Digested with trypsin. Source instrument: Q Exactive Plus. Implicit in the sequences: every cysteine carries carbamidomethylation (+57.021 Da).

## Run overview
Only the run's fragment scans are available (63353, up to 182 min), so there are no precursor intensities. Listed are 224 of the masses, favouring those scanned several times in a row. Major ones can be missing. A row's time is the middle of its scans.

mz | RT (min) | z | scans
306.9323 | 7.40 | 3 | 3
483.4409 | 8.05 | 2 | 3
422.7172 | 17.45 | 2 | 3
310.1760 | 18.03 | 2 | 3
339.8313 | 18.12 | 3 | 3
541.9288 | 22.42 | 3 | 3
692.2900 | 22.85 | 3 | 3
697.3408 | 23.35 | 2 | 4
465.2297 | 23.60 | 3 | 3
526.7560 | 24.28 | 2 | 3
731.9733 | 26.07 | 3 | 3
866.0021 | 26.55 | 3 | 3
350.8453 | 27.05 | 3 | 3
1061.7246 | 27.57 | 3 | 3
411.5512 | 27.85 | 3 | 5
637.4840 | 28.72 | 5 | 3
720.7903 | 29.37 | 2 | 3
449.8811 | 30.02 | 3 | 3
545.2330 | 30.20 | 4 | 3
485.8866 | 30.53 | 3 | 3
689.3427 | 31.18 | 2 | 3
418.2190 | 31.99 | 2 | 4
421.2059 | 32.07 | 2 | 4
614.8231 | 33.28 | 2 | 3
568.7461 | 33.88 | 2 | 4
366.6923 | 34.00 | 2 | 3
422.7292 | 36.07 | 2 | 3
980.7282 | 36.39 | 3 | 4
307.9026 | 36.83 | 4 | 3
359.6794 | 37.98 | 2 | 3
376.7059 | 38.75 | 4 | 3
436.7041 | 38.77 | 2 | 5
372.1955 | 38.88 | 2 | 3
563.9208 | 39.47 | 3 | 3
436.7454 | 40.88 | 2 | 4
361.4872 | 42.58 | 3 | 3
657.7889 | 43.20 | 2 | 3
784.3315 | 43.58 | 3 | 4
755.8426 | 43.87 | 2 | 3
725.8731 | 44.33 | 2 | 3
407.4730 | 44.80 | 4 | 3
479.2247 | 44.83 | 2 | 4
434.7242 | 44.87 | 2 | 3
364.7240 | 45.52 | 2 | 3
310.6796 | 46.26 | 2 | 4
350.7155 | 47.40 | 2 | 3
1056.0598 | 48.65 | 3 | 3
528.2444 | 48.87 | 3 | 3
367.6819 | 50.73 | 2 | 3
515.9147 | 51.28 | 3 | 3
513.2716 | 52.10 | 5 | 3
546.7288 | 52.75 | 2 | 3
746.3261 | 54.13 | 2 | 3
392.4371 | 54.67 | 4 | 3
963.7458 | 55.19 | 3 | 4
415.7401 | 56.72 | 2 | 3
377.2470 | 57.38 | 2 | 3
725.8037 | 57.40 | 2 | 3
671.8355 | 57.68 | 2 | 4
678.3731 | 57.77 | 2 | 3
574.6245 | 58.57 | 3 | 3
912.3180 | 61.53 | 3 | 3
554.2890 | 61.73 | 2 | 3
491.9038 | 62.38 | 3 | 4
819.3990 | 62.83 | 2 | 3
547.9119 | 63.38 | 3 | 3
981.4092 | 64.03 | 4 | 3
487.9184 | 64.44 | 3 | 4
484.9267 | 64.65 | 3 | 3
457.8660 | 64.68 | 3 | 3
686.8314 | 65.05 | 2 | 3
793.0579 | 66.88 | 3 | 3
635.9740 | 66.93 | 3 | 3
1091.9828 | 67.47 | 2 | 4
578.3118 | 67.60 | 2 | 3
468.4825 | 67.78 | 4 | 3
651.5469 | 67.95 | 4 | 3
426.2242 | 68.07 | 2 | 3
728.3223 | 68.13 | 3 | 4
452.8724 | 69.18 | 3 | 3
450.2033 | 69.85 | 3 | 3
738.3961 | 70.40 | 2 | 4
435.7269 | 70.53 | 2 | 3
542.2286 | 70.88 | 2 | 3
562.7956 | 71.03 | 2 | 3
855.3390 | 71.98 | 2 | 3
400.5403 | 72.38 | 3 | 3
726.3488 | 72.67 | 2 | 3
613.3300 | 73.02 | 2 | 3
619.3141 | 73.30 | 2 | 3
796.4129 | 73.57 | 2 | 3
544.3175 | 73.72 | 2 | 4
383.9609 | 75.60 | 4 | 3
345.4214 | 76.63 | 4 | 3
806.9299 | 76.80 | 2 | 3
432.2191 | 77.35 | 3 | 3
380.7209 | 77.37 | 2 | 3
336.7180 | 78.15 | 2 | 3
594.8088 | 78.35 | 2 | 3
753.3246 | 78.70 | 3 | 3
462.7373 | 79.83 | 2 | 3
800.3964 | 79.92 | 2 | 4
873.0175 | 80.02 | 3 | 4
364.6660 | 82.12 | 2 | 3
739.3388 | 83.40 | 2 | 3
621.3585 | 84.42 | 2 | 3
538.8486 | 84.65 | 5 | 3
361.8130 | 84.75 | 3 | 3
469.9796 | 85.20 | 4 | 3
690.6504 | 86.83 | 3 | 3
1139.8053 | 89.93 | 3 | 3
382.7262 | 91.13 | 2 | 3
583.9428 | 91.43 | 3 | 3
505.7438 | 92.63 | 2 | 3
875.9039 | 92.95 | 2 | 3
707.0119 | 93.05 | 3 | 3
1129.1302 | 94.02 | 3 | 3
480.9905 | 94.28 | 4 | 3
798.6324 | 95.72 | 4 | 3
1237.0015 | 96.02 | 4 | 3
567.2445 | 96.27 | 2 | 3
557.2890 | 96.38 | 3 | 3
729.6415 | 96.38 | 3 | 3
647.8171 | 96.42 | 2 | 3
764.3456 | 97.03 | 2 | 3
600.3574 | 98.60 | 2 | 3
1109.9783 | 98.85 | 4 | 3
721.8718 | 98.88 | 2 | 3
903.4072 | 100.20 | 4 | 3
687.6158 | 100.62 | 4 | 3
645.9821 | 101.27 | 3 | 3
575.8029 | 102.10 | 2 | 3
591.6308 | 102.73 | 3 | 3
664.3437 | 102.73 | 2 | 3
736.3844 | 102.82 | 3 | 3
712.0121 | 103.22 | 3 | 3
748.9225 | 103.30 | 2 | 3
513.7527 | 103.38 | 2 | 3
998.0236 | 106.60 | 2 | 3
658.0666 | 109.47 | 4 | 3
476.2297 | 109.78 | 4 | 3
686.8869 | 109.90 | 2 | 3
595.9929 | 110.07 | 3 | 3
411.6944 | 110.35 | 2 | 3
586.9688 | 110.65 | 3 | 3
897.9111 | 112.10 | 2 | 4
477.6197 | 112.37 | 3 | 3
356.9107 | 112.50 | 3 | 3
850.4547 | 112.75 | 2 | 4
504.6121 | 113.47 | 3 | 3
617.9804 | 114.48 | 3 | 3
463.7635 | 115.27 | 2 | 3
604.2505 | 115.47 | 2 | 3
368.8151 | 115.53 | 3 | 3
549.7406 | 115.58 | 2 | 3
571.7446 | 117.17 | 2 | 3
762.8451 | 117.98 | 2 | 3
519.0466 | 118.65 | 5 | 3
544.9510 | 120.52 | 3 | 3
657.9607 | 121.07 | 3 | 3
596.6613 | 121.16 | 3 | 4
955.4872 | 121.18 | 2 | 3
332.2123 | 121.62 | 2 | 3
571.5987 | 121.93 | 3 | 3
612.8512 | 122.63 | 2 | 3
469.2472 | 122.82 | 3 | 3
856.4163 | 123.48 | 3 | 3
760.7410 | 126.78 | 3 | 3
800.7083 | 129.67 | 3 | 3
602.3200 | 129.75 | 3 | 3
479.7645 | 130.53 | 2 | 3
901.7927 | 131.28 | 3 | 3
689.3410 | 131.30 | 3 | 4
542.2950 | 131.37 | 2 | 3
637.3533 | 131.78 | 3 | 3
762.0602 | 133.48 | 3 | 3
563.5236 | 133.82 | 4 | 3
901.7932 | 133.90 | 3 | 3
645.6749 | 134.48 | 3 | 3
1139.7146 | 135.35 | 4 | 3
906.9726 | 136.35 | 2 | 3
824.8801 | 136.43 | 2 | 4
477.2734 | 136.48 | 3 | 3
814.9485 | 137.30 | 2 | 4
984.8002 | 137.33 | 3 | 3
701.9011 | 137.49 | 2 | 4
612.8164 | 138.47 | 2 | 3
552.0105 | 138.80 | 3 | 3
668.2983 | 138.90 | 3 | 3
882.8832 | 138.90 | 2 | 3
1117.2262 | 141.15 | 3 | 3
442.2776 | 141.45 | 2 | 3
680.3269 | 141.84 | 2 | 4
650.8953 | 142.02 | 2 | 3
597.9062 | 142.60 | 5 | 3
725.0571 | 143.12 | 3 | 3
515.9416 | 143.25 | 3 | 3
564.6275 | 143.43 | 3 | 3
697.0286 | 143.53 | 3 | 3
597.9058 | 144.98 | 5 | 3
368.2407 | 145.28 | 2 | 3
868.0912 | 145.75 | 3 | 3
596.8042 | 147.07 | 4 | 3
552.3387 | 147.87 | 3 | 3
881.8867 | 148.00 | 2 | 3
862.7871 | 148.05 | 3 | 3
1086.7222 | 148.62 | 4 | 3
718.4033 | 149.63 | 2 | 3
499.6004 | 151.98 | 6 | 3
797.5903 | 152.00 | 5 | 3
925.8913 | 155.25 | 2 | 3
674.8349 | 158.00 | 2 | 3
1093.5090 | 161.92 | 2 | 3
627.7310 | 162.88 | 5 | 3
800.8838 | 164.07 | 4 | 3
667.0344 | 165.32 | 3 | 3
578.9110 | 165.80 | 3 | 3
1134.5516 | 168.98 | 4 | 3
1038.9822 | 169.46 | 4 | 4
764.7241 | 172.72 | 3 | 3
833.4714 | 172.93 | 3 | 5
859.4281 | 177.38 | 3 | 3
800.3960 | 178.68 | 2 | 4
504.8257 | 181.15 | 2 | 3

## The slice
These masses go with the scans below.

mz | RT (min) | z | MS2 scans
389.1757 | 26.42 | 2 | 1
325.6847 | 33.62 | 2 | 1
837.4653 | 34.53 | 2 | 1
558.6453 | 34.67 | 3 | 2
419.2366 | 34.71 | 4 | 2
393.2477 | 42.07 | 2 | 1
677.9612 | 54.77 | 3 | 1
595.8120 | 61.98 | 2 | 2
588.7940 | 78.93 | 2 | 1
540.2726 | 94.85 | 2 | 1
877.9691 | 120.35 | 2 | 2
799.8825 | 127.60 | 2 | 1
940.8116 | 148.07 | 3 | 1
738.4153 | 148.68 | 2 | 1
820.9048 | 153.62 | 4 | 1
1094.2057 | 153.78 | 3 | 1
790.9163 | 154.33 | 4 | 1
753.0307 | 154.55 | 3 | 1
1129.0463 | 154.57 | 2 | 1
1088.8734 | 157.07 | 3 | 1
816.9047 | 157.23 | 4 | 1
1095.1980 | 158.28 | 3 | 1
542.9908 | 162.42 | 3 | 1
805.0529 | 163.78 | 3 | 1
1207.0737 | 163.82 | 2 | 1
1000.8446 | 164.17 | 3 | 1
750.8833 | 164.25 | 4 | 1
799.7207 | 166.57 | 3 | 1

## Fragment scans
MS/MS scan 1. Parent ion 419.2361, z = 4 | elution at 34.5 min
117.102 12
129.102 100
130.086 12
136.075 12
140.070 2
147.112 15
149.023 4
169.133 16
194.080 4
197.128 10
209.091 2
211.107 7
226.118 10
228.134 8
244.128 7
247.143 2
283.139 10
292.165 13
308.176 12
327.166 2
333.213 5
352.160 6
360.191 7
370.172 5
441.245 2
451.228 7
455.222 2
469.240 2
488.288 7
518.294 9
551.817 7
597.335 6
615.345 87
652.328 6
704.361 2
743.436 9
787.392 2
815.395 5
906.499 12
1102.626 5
Peaks accounted for:
  129.102 y1-H2O
  130.086 y1-NH3
  136.075 Y immonium
  147.112 y1
  169.133 internal PV-CO
  197.128 internal PV
  211.107 b2-NH3
  228.134 b2
  244.128 internal DK
  283.139 internal PGQ
  292.165 internal YK
  308.176 y6^2
  333.213 y3
  360.191 internal PVY
  370.172 internal PGQS
  469.240 internal PGQSV
  488.288 internal KPVY
  518.294 y5
  551.817 y10^2
  597.335 y6-H2O
  615.345 y6
  652.328 b6-NH3
  743.436 y7
  906.499 y8
  1102.626 y10
First choice: VQTDKPVYKPGQSVK, high, 99%

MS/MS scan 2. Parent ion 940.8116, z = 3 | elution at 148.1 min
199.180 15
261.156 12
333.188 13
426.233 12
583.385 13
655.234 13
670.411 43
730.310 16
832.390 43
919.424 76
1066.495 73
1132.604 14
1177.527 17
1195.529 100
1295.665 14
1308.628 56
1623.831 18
Peaks accounted for:
  199.180 a2
  333.188 y2
  426.233 internal LSPQ
  583.385 b5
  670.411 b6
  730.310 internal PQDQFN
  832.390 y7
  919.424 y8
  1066.495 y9
  1177.527 y10-H2O
  1195.529 y10
  1308.628 y11
First choice: ILKDLSPQDQFNLIEFSGEANQWK, fairly high, 90%

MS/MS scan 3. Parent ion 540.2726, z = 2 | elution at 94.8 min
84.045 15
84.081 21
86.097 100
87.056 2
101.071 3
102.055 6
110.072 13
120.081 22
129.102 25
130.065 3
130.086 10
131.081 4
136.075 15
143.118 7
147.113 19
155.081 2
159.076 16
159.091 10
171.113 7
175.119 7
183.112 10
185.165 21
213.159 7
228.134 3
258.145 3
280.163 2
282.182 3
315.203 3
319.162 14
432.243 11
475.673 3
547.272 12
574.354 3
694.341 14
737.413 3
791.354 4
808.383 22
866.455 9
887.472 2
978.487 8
Peaks accounted for:
  84.081 K-NH3 immonium
  86.097 L/I immonium
  87.056 N immonium
  120.081 F immonium
  129.102 y1-H2O
  130.086 y1-NH3
  131.081 a2
  143.118 internal GL-CO
  147.113 y1
  159.076 b2
  171.113 internal GL
  228.134 internal LN
  319.162 y3
  432.243 y4
  547.272 y5
  694.341 y6
  791.354 y7-NH3
  808.383 y7
  978.487 y9
First choice: TGLNFDLGDK, high, 99%

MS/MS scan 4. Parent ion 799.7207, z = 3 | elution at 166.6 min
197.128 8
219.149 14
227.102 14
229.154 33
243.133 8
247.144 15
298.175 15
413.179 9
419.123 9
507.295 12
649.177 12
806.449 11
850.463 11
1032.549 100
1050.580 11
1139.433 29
Peaks accounted for:
  197.128 y3^2
  219.149 a2
  227.102 internal PE
  229.154 y2-NH3
  243.133 internal EI
  247.144 b2
  413.179 internal PEW
  419.123 internal CEE
  507.295 y4
  806.449 y6
  1032.549 y8
  1139.433 b9
First choice: VFIMDDCEEIIPEWLNFVK, fairly high, 90%

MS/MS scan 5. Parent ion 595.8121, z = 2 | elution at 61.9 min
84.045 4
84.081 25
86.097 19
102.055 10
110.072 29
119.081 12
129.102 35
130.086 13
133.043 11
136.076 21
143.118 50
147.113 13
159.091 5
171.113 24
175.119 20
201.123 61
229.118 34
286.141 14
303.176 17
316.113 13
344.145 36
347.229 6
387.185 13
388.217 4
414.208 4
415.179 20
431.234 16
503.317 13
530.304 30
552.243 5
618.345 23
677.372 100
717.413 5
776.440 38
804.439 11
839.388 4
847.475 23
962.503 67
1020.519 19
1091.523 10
Peaks accounted for:
  84.045 E-H2O immonium
  102.055 E immonium
  143.118 internal AV-CO
  171.113 internal AV
  175.119 y1
  201.123 a2
  229.118 b2
  286.141 internal DAV
  303.176 y2
  316.113 internal EDA
  344.145 b3
  387.185 a4
  414.208 y3-NH3
  415.179 b4
  431.234 y3
  530.304 y4
  677.372 y5
  776.440 y6
  847.475 y7
  962.503 y8
First choice: VEDAVFVQQR, high, 99%

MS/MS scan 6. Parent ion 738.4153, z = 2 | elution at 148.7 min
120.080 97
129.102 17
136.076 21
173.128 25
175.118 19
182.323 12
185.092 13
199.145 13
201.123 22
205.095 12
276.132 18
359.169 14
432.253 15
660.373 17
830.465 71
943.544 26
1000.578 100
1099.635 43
Peaks accounted for:
  120.080 F immonium
  173.128 internal TV-CO
  175.118 y1
  201.123 internal TV
  205.095 b2
  276.132 b3
  359.169 b4-H2O
  432.253 y4
  660.373 y6
  830.465 y8
  943.544 y9
  1000.578 y10
  1099.635 y11
First choice: FGATVGLGLLDISGR, high, 99%

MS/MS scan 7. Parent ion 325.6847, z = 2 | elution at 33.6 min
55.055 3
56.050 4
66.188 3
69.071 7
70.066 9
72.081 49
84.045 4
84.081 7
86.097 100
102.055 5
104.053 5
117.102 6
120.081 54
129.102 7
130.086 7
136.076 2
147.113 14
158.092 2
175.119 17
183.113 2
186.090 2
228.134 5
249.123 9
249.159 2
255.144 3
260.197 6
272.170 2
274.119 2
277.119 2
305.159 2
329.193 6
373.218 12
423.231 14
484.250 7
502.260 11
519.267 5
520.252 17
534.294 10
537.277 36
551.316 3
Peaks accounted for: no ion series assigned
First choice: unknown

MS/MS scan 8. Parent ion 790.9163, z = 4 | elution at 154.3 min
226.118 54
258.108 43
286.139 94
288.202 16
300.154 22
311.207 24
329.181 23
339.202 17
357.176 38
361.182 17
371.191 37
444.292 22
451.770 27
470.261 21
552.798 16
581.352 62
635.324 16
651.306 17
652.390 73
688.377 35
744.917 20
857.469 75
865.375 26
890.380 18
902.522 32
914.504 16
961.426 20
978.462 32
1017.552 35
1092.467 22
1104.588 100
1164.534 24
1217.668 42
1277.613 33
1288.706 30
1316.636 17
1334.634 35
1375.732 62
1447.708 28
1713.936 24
Peaks accounted for:
  226.118 internal PGA
  258.108 internal ADA
  286.139 b3
  288.202 y2
  300.154 internal DAL
  329.181 a4
  339.202 internal LPGA
  357.176 b4
  371.191 internal ADAL
  444.292 y3
  451.770 y7^2
  470.261 b5
  552.798 b12^2
  581.352 y4
  652.390 y5
  688.377 y12^2
  744.917 y13^2
  857.469 y16^2
  902.522 y7
  1017.552 y8
  1104.588 b12
  1217.668 y10
  1288.706 y11
  1316.636 b14-H2O
  1334.634 b14
  1375.732 y12
  1447.708 b15
  1713.936 y16
First choice: VADALANAAGHLDDLPGALSALSDLHAHK[Formyl]LR, fairly high, 90%

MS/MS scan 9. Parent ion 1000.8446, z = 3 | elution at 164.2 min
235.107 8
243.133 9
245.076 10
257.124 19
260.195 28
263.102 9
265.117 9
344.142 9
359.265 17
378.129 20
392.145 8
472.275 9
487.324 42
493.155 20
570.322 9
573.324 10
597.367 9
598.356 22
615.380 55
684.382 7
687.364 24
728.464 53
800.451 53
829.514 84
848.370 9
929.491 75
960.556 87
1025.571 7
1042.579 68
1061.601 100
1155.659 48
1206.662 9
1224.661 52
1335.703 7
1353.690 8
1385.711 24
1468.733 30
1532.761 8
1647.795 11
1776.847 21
Peaks accounted for:
  235.107 internal DF-CO
  243.133 internal EL
  245.076 internal DE
  257.124 internal QQ
  260.195 y2
  263.102 internal DF
  265.117 internal YT
  344.142 internal LDD
  359.265 y3
  378.129 internal DDF
  392.145 internal FDE
  472.275 b4
  487.324 y4
  493.155 internal DDFD
  573.324 b5
  598.356 y5-NH3
  615.380 y5
  687.364 b6
  728.464 y6
  800.451 b7
  829.514 y7
  929.491 b8
  960.556 y8
  1042.579 b9
  1061.601 y9
  1155.659 b10
  1206.662 y10-H2O
  1224.661 y10
  1335.703 y11-H2O
  1353.690 y11
  1385.711 b12
  1468.733 y12
  1647.795 b14
  1776.847 b15
First choice: KTELTNIELLDDFDEYTMTIQQVIK, high, 99%

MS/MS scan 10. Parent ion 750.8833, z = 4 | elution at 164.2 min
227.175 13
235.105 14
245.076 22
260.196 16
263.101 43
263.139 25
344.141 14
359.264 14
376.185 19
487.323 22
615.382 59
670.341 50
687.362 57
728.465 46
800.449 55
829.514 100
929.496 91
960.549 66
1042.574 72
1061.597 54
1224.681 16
Same neutral mass as scan 9, in a different charge state and at about the same time. Recurring here: that scan's y2, y3, y4, y5, y6, y7, y8 and y9.
Peaks accounted for:
  227.175 internal LL
  235.105 internal DF-CO
  245.076 internal DE
  260.196 y2
  263.101 internal DF
  344.141 internal LDD
  359.264 y3
  487.323 y4
  615.382 y5
  670.341 b6-NH3
  687.362 b6
  728.465 y6
  800.449 b7
  829.514 y7
  929.496 b8
  960.549 y8
  1042.574 b9
  1061.597 y9
First choice: KTELTNIELLDDFDEYTMTIQQVIK, high, 99%

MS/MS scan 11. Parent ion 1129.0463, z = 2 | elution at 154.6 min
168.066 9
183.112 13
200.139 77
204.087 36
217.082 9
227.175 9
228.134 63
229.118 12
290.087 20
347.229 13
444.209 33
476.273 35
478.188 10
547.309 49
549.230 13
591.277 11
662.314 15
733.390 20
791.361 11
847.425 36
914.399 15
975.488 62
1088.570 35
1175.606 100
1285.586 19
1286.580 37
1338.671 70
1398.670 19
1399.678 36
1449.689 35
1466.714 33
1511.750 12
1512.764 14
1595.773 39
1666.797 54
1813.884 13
Peaks accounted for:
  200.139 a2
  217.082 internal TD
  228.134 b2
  347.229 y3
  444.209 b4
  476.273 y4
  547.309 y5
  591.277 b5
  662.314 b6
  733.390 y6
  791.361 b7
  847.425 y7
  975.488 y8
  1088.570 y9
  1175.606 y10
  1338.671 y11
  1449.689 y12-NH3
  1466.714 y12
  1595.773 y13
  1666.797 y14
  1813.884 y15
First choice: NITDFAEQYSIQNWAESIK, high, 99%

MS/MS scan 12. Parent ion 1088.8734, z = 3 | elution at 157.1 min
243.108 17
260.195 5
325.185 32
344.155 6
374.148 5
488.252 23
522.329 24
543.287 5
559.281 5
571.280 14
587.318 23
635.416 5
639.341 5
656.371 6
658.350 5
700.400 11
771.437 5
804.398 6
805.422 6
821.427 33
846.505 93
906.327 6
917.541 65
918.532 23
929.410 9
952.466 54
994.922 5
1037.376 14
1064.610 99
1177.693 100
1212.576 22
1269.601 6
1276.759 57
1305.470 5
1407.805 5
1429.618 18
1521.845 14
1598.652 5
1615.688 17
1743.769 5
Peaks accounted for:
  243.108 internal QN
  260.195 y2
  325.185 internal PNI
  344.155 b3
  374.148 internal QNM
  488.252 internal PNIY
  522.329 y4
  543.287 a5
  571.280 b5
  587.318 internal PNIYV
  635.416 y5
  700.400 internal PNIYVL
  804.398 b7-NH3
  821.427 b7
  846.505 y7
  917.541 y8
  929.410 b16^2
  952.466 b8
  994.922 b17^2
  1064.610 y9
  1177.693 y10
  1212.576 b10
  1269.601 b11
  1276.759 y11
  1407.805 y12
  1429.618 b12
  1521.845 y13
  1598.652 b14-NH3
  1615.688 b14
  1743.769 b15
First choice: NTQNLLHMPYGCGEQNMVLFAPNIYVLK, high, 98%

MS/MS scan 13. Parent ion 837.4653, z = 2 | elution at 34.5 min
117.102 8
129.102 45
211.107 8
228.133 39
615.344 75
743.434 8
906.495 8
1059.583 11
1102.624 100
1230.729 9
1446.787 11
Same neutral mass as scan 1, at another charge and at about the same time. The peaks in common include scan 1's b2, y6, y7, y8 and y10.
Peaks accounted for:
  129.102 y1-H2O
  211.107 b2-NH3
  228.133 b2
  615.344 y6
  743.434 y7
  906.495 y8
  1059.583 b9
  1102.624 y10
  1230.729 y11
  1446.787 y13
First choice: VQTDKPVYKPGQSVK, fairly high, 90%

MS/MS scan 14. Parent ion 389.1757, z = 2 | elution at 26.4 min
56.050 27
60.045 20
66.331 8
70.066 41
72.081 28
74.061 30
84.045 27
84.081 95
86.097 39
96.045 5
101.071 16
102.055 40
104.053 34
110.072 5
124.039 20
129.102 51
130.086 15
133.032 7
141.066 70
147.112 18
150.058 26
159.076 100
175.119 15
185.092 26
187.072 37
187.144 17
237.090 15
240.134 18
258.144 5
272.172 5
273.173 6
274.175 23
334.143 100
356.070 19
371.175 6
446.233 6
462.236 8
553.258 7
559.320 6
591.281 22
Peaks accounted for:
  60.045 S immonium
  70.066 P immonium
  84.045 E-H2O immonium
  84.081 K-NH3 immonium
  102.055 E immonium
  104.053 M immonium
  150.058 y1
  159.076 a2
  187.072 b2
  237.090 y2
  334.143 y3
  462.236 y4
  591.281 y5
First choice: GEEKPSM, high, 98%

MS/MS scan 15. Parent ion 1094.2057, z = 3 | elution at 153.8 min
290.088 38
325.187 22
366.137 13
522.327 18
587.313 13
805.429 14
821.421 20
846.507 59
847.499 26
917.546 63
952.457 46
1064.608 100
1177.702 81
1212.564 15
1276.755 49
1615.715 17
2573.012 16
Compared with scan 12, the neutral mass is about 16.00 Da heavier. Recurring here: that scan's b10, b14, y4, y7, y8, y9, y10 and y11.
Peaks accounted for:
  325.187 internal PNI
  522.327 y4
  587.313 internal PNIYV
  821.421 b7
  846.507 y7
  917.546 y8
  952.457 b8
  1064.608 y9
  1177.702 y10
  1212.564 b10
  1276.755 y11
  1615.715 b14
First choice: NTQNLLHMPYGCGEQNM[Oxidation]VLFAPNIYVLK, fairly high, 90%

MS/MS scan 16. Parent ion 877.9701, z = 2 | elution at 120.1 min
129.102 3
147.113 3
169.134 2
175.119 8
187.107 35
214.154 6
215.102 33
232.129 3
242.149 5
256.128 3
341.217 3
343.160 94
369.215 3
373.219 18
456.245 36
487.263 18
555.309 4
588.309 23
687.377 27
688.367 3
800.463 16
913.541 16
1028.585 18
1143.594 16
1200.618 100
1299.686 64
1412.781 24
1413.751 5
Peaks accounted for:
  175.119 y1
  187.107 a2
  214.154 internal QI-CO
  215.102 b2
  242.149 internal QI
  341.217 internal VQI
  343.160 b3
  373.219 y3
  456.245 b4
  487.263 y4
  555.309 b5
  588.309 y5
  687.377 y6
  800.463 y7
  913.541 y8
  1028.585 y9
  1143.594 y10
  1200.618 y11
  1299.686 y12
  1412.781 y13
First choice: DVQIVGDDLLVTNPTR, high, 99%

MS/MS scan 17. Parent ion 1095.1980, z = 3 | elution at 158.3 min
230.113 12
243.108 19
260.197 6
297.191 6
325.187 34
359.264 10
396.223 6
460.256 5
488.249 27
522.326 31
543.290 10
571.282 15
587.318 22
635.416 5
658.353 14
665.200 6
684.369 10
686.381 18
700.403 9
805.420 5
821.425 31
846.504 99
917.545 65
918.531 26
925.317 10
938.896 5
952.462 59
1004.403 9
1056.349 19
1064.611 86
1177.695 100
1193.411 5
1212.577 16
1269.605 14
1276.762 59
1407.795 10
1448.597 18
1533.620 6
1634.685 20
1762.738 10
Peaks accounted for:
  230.113 internal TQ
  243.108 internal QN
  260.197 y2
  325.187 internal PNI
  359.264 y3
  396.223 internal APNI
  488.249 internal PNIY
  522.326 y4
  543.290 a5
  571.282 b5
  587.318 internal PNIYV
  635.416 y5
  684.369 b6
  700.403 internal PNIYVL
  821.425 b7
  846.504 y7
  917.545 y8
  952.462 b8
  1064.611 y9
  1177.695 y10
  1212.577 b10
  1269.605 b11
  1276.762 y11
First choice: NTQNLLHMPYGCGEQN[Deamidated]M[Oxidation]VLFAPNIYVLK with an M+2 precursor, low, 60% or NTQNLLHMPYGCGEQ[Deamidated]NM[Oxidation]VLFAPNIYVLK with an M+2 precursor, very low, 25% or NTQNLLHMPYGCGEQNM[Oxidation]VLFAPNIYVLK with an M+3 precursor, very low, 5%

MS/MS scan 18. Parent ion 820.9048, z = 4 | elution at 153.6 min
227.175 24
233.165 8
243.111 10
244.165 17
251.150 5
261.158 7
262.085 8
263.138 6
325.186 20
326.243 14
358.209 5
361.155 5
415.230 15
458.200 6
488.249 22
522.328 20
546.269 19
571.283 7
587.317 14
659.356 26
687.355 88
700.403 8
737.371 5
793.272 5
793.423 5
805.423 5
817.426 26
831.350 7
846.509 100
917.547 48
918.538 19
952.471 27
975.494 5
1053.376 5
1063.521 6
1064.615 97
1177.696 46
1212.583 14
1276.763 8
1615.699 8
The same neutral mass as scan 15, in a different charge state and at about the same time. The peaks in common include scan 15's b10, b14, y4, y7, y8, y9, y10 and y11.
Peaks accounted for:
  227.175 internal LL
  233.165 internal LF-CO
  243.111 internal QN
  251.150 internal LH
  261.158 internal LF
  262.085 internal NM[Oxidation]
  263.138 internal YV
  325.186 internal PNI
  361.155 internal NM[Oxidation]V
  458.200 b4
  488.249 internal PNIY
  522.328 y4
  571.283 b5
  587.317 internal PNIYV
  700.403 internal PNIYVL
  846.509 y7
  917.547 y8
  952.471 b8
  1064.615 y9
  1177.696 y10
  1212.583 b10
  1276.763 y11
  1615.699 b14
First choice: NTQNLLHMPYGCGEQNM[Oxidation]VLFAPNIYVLK, fairly high, 90%

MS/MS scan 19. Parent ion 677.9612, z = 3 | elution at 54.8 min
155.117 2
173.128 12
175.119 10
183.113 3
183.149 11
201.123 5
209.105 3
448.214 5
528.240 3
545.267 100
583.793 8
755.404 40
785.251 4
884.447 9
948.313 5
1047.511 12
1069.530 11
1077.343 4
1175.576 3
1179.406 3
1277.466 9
Peaks accounted for:
  173.128 a2
  175.119 y1
  183.113 b2-H2O
  201.123 b2
  448.214 y4
  528.240 y5-NH3
  545.267 y5
  755.404 y7
  884.447 y8
  1047.511 y9
  1175.576 y10
  1277.466 b10
First choice: VTEDDCHQYEPIPGSER, high, 99%

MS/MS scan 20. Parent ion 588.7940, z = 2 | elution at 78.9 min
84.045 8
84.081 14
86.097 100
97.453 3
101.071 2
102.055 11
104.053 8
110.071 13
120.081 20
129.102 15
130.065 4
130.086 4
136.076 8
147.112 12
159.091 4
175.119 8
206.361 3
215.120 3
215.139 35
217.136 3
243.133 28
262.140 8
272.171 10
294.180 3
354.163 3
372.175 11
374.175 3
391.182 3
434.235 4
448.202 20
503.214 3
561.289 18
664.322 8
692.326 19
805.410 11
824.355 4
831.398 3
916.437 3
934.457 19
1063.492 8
Peaks accounted for:
  84.045 E-H2O immonium
  84.081 K-NH3 immonium
  86.097 L/I immonium
  102.055 E immonium
  104.053 M immonium
  129.102 y1-H2O
  130.086 y1-NH3
  147.112 y1
  215.139 a2
  243.133 b2
  262.140 y2
  354.163 b3-H2O
  372.175 b3
  374.175 internal EIM
  391.182 y3
  448.202 y4
  503.214 internal EEIM
  561.289 y5
  692.326 y6
  805.410 y7
  916.437 y8-H2O
  934.457 y8
  1063.492 y9
First choice: IEEIMIGEDK, high, 99%

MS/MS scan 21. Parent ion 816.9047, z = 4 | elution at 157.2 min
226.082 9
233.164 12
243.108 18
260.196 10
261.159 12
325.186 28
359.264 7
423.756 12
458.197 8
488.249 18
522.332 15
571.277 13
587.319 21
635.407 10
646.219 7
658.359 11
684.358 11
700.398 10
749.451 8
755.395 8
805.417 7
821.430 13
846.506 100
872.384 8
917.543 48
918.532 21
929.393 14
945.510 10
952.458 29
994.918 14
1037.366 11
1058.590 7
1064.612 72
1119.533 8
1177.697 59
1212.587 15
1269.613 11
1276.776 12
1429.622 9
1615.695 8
Same neutral mass as scan 12, in a different charge state and at about the same time. Recurring here: scan 12's y2, y4, y5, y7, y8, y9, y10 and y11.
Peaks accounted for:
  233.164 internal LF-CO
  243.108 internal QN
  260.196 y2
  261.159 internal LF
  325.186 internal PNI
  359.264 y3
  423.756 y7^2
  458.197 b4
  488.249 internal PNIY
  522.332 y4
  571.277 b5
  587.319 internal PNIYV
  635.407 y5
  684.358 b6
  700.398 internal PNIYVL
  749.451 y6
  821.430 b7
  846.506 y7
  872.384 b15^2
  917.543 y8
  929.393 b16^2
  952.458 b8
  994.918 b17^2
  1064.612 y9
  1177.697 y10
  1212.587 b10
  1269.613 b11
  1276.776 y11
  1429.622 b12
  1615.695 b14
First choice: NTQNLLHMPYGCGEQNMVLFAPNIYVLK, fairly high, 95%

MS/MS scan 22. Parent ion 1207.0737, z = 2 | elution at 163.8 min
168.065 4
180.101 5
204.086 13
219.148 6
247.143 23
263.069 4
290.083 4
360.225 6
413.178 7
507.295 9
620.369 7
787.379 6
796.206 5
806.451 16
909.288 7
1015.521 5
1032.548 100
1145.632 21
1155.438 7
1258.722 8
Against scan 4, the neutral mass is about 15.99 Da heavier. Shared peaks include scan 4's b2, y4, y6 and y8. Moved by the same mass: scan 4's b9 to 1155.438.
Peaks accounted for:
  219.148 a2
  247.143 b2
  263.069 internal M[Oxidation]D
  360.225 b3
  413.178 internal PEW
  507.295 y4
  620.369 y5
  787.379 internal PEWLNF
  806.451 y6
  1015.521 y8-NH3
  1032.548 y8
  1145.632 y9
  1155.438 b9
  1258.722 y10
First choice: VFIM[Oxidation]DDCEEIIPEWLNFVK, fairly high, 90%

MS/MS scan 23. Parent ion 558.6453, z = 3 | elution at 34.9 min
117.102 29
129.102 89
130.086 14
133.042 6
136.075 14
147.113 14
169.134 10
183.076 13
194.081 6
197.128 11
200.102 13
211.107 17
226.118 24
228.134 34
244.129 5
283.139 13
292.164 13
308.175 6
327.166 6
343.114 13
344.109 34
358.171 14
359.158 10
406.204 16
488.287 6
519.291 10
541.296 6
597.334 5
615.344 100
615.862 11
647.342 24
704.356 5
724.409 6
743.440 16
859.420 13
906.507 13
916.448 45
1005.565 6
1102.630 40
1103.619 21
The same neutral mass as scan 1, in a different charge state and at about the same time. Recurring here: that scan's b2, y1, y6, y6^2, y7, y8 and y10.
Peaks accounted for:
  129.102 y1-H2O
  130.086 y1-NH3
  136.075 Y immonium
  147.113 y1
  211.107 b2-NH3
  228.134 b2
  283.139 internal PGQ
  308.175 y6^2
  488.287 internal KPVY
  597.334 y6-H2O
  615.344 y6
  615.862 y11^2
  743.440 y7
  906.507 y8
  1005.565 y9
  1102.630 y10
First choice: VQTDKPVYKPGQSVK, high, 99%

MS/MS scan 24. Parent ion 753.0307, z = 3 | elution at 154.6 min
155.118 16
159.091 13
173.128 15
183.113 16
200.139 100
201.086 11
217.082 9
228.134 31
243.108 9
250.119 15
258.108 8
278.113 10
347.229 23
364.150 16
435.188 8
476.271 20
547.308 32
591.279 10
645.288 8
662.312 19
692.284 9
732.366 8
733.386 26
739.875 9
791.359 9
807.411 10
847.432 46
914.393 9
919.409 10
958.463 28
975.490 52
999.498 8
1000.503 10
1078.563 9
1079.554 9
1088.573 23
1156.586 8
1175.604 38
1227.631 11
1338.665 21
Same neutral mass as scan 11, in a different charge state and at about the same time. Recurring here: that scan's y4, y5, y6, y7, y8, y9, y10 and y11.
Peaks accounted for:
  159.091 W immonium
  200.139 a2
  201.086 internal AE
  217.082 internal TD
  228.134 b2
  243.108 internal QN
  258.108 internal EQ
  347.229 y3
  364.150 internal TDF
  435.188 internal TDFA
  476.271 y4
  547.308 y5
  591.279 b5
  645.288 b6-NH3
  662.312 b6
  733.386 y6
  791.359 b7
  847.432 y7
  919.409 b8
  958.463 y8-NH3
  975.490 y8
  1088.573 y9
  1175.604 y10
  1338.665 y11
First choice: NITDFAEQYSIQNWAESIK, high, 99%

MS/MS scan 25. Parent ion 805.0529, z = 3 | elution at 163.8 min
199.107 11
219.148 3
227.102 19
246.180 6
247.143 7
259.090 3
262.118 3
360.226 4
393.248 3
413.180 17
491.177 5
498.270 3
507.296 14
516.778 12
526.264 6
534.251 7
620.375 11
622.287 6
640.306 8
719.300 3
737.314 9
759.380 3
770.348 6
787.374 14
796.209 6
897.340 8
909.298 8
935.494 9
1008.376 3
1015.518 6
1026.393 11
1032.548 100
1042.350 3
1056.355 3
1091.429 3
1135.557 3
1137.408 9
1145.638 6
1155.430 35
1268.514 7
Same neutral mass as scan 22, at another charge and at about the same time. The peaks in common include that scan's b2, b3, b9, y4, y5, y8 and y9.
Peaks accounted for:
  199.107 internal PE-CO
  219.148 a2
  227.102 internal PE
  246.180 y2
  247.143 b2
  259.090 internal EE
  262.118 internal NF
  360.226 b3
  393.248 y3
  413.180 internal PEW
  491.177 internal IM[Oxidation]DD
  507.296 y4
  516.778 y8^2
  526.264 internal IPEW
  620.375 y5
  622.287 b5
  640.306 internal PEWLN
  719.300 b6-H2O
  737.314 b6
  787.374 internal PEWLNF
  897.340 b7
  935.494 y7
  1008.376 b8-H2O
  1015.518 y8-NH3
  1026.393 b8
  1032.548 y8
  1091.429 b9-CH4SO
  1137.408 b9-H2O
  1145.638 y9
  1155.430 b9
  1268.514 b10
First choice: VFIM[Oxidation]DDCEEIIPEWLNFVK, high, 99%

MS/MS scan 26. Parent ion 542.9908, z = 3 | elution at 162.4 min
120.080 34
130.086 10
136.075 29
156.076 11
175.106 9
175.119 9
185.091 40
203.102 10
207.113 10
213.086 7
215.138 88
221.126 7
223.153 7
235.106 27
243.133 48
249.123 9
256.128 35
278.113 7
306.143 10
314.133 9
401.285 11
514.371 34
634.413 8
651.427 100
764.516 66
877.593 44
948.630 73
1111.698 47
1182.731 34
Peaks accounted for:
  136.075 Y immonium
  175.106 internal TT-CO
  175.119 y1
  185.091 internal TT-H2O
  203.102 internal TT
  207.113 internal AY-CO
  215.138 a2
  235.106 internal AY
  243.133 b2
  306.143 internal AYA
  401.285 y3
  514.371 y4
  651.427 y5
  764.516 y6
  877.593 y7
  948.630 y8
  1111.698 y9
  1182.731 y10
First choice: IETTAYALLHLLLR, high, 99%

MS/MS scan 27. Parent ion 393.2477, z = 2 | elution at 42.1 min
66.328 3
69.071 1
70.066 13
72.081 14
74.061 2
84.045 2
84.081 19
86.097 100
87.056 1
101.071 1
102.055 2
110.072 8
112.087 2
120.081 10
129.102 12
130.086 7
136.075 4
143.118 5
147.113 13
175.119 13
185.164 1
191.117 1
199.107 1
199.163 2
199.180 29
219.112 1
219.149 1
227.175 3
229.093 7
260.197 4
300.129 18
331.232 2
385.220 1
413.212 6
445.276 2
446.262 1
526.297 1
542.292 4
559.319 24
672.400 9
Peaks accounted for:
  84.081 K-NH3 immonium
  86.097 L/I immonium
  87.056 N immonium
  129.102 y1-H2O
  130.086 y1-NH3
  147.113 y1
  199.180 a2
  227.175 b2
  229.093 internal NN
  260.197 y2
  300.129 internal NNA
  331.232 y3
  413.212 internal LNNA
  445.276 y4
  526.297 b5
  542.292 y5-NH3
  559.319 y5
  672.400 y6
First choice: LLNNAIK, medium, 70% or LINNAIK, very low, 30%

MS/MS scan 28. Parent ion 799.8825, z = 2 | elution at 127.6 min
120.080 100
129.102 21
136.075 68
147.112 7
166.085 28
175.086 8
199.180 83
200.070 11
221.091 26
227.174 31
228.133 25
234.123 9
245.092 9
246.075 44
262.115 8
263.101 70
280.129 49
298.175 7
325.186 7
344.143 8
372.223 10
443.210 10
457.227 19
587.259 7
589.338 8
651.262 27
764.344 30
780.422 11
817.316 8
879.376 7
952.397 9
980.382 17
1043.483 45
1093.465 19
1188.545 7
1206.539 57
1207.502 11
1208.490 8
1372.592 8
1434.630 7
Peaks accounted for:
  120.080 F immonium
  136.075 Y immonium
  166.085 y1
  199.180 a2
  227.174 b2
  228.133 internal LN
  262.115 y2-H2O
  263.101 y2-NH3
  280.129 y2
  344.143 internal LDD
  443.210 internal LDDV
  457.227 b4
  1043.483 b9
  1188.545 b10-H2O
  1206.539 b10
  1372.592 y11
First choice: ILDDVKEDDYLNF, high, 99%

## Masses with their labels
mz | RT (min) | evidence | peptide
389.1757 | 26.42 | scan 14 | GEEKPSM
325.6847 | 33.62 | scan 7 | unlabelled
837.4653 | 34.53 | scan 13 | VQTDKPVYKPGQSVK
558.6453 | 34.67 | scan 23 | VQTDKPVYKPGQSVK
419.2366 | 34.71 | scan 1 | VQTDKPVYKPGQSVK
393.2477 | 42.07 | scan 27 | LLNNAIK (I or L uncertain)
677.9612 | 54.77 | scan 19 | VTEDDCHQYEPIPGSER
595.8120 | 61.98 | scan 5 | VEDAVFVQQR
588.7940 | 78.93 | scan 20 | IEEIMIGEDK
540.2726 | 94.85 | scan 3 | TGLNFDLGDK
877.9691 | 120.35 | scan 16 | DVQIVGDDLLVTNPTR
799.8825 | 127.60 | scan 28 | ILDDVKEDDYLNF
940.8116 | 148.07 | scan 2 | ILKDLSPQDQFNLIEFSGEANQWK
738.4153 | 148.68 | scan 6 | FGATVGLGLLDISGR
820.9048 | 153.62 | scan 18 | NTQNLLHMPYGCGEQNM[Oxidation]VLFAPNIYVLK
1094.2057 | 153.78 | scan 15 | NTQNLLHMPYGCGEQNM[Oxidation]VLFAPNIYVLK
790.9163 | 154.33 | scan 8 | VADALANAAGHLDDLPGALSALSDLHAHK[Formyl]LR
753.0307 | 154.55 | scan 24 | NITDFAEQYSIQNWAESIK
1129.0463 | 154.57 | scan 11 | NITDFAEQYSIQNWAESIK
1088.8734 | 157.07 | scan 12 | NTQNLLHMPYGCGEQNMVLFAPNIYVLK
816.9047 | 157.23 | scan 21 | NTQNLLHMPYGCGEQNMVLFAPNIYVLK
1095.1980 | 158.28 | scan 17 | NTQNLLHMPYGCGEQN[Deamidated]M[Oxidation]VLFAPNIYVLK with an M+2 precursor (uncertain)
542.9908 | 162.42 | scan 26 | IETTAYALLHLLLR
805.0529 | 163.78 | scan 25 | VFIM[Oxidation]DDCEEIIPEWLNFVK
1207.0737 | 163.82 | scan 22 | VFIM[Oxidation]DDCEEIIPEWLNFVK
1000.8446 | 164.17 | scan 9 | KTELTNIELLDDFDEYTMTIQQVIK
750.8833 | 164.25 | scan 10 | KTELTNIELLDDFDEYTMTIQQVIK
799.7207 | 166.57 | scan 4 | VFIMDDCEEIIPEWLNFVK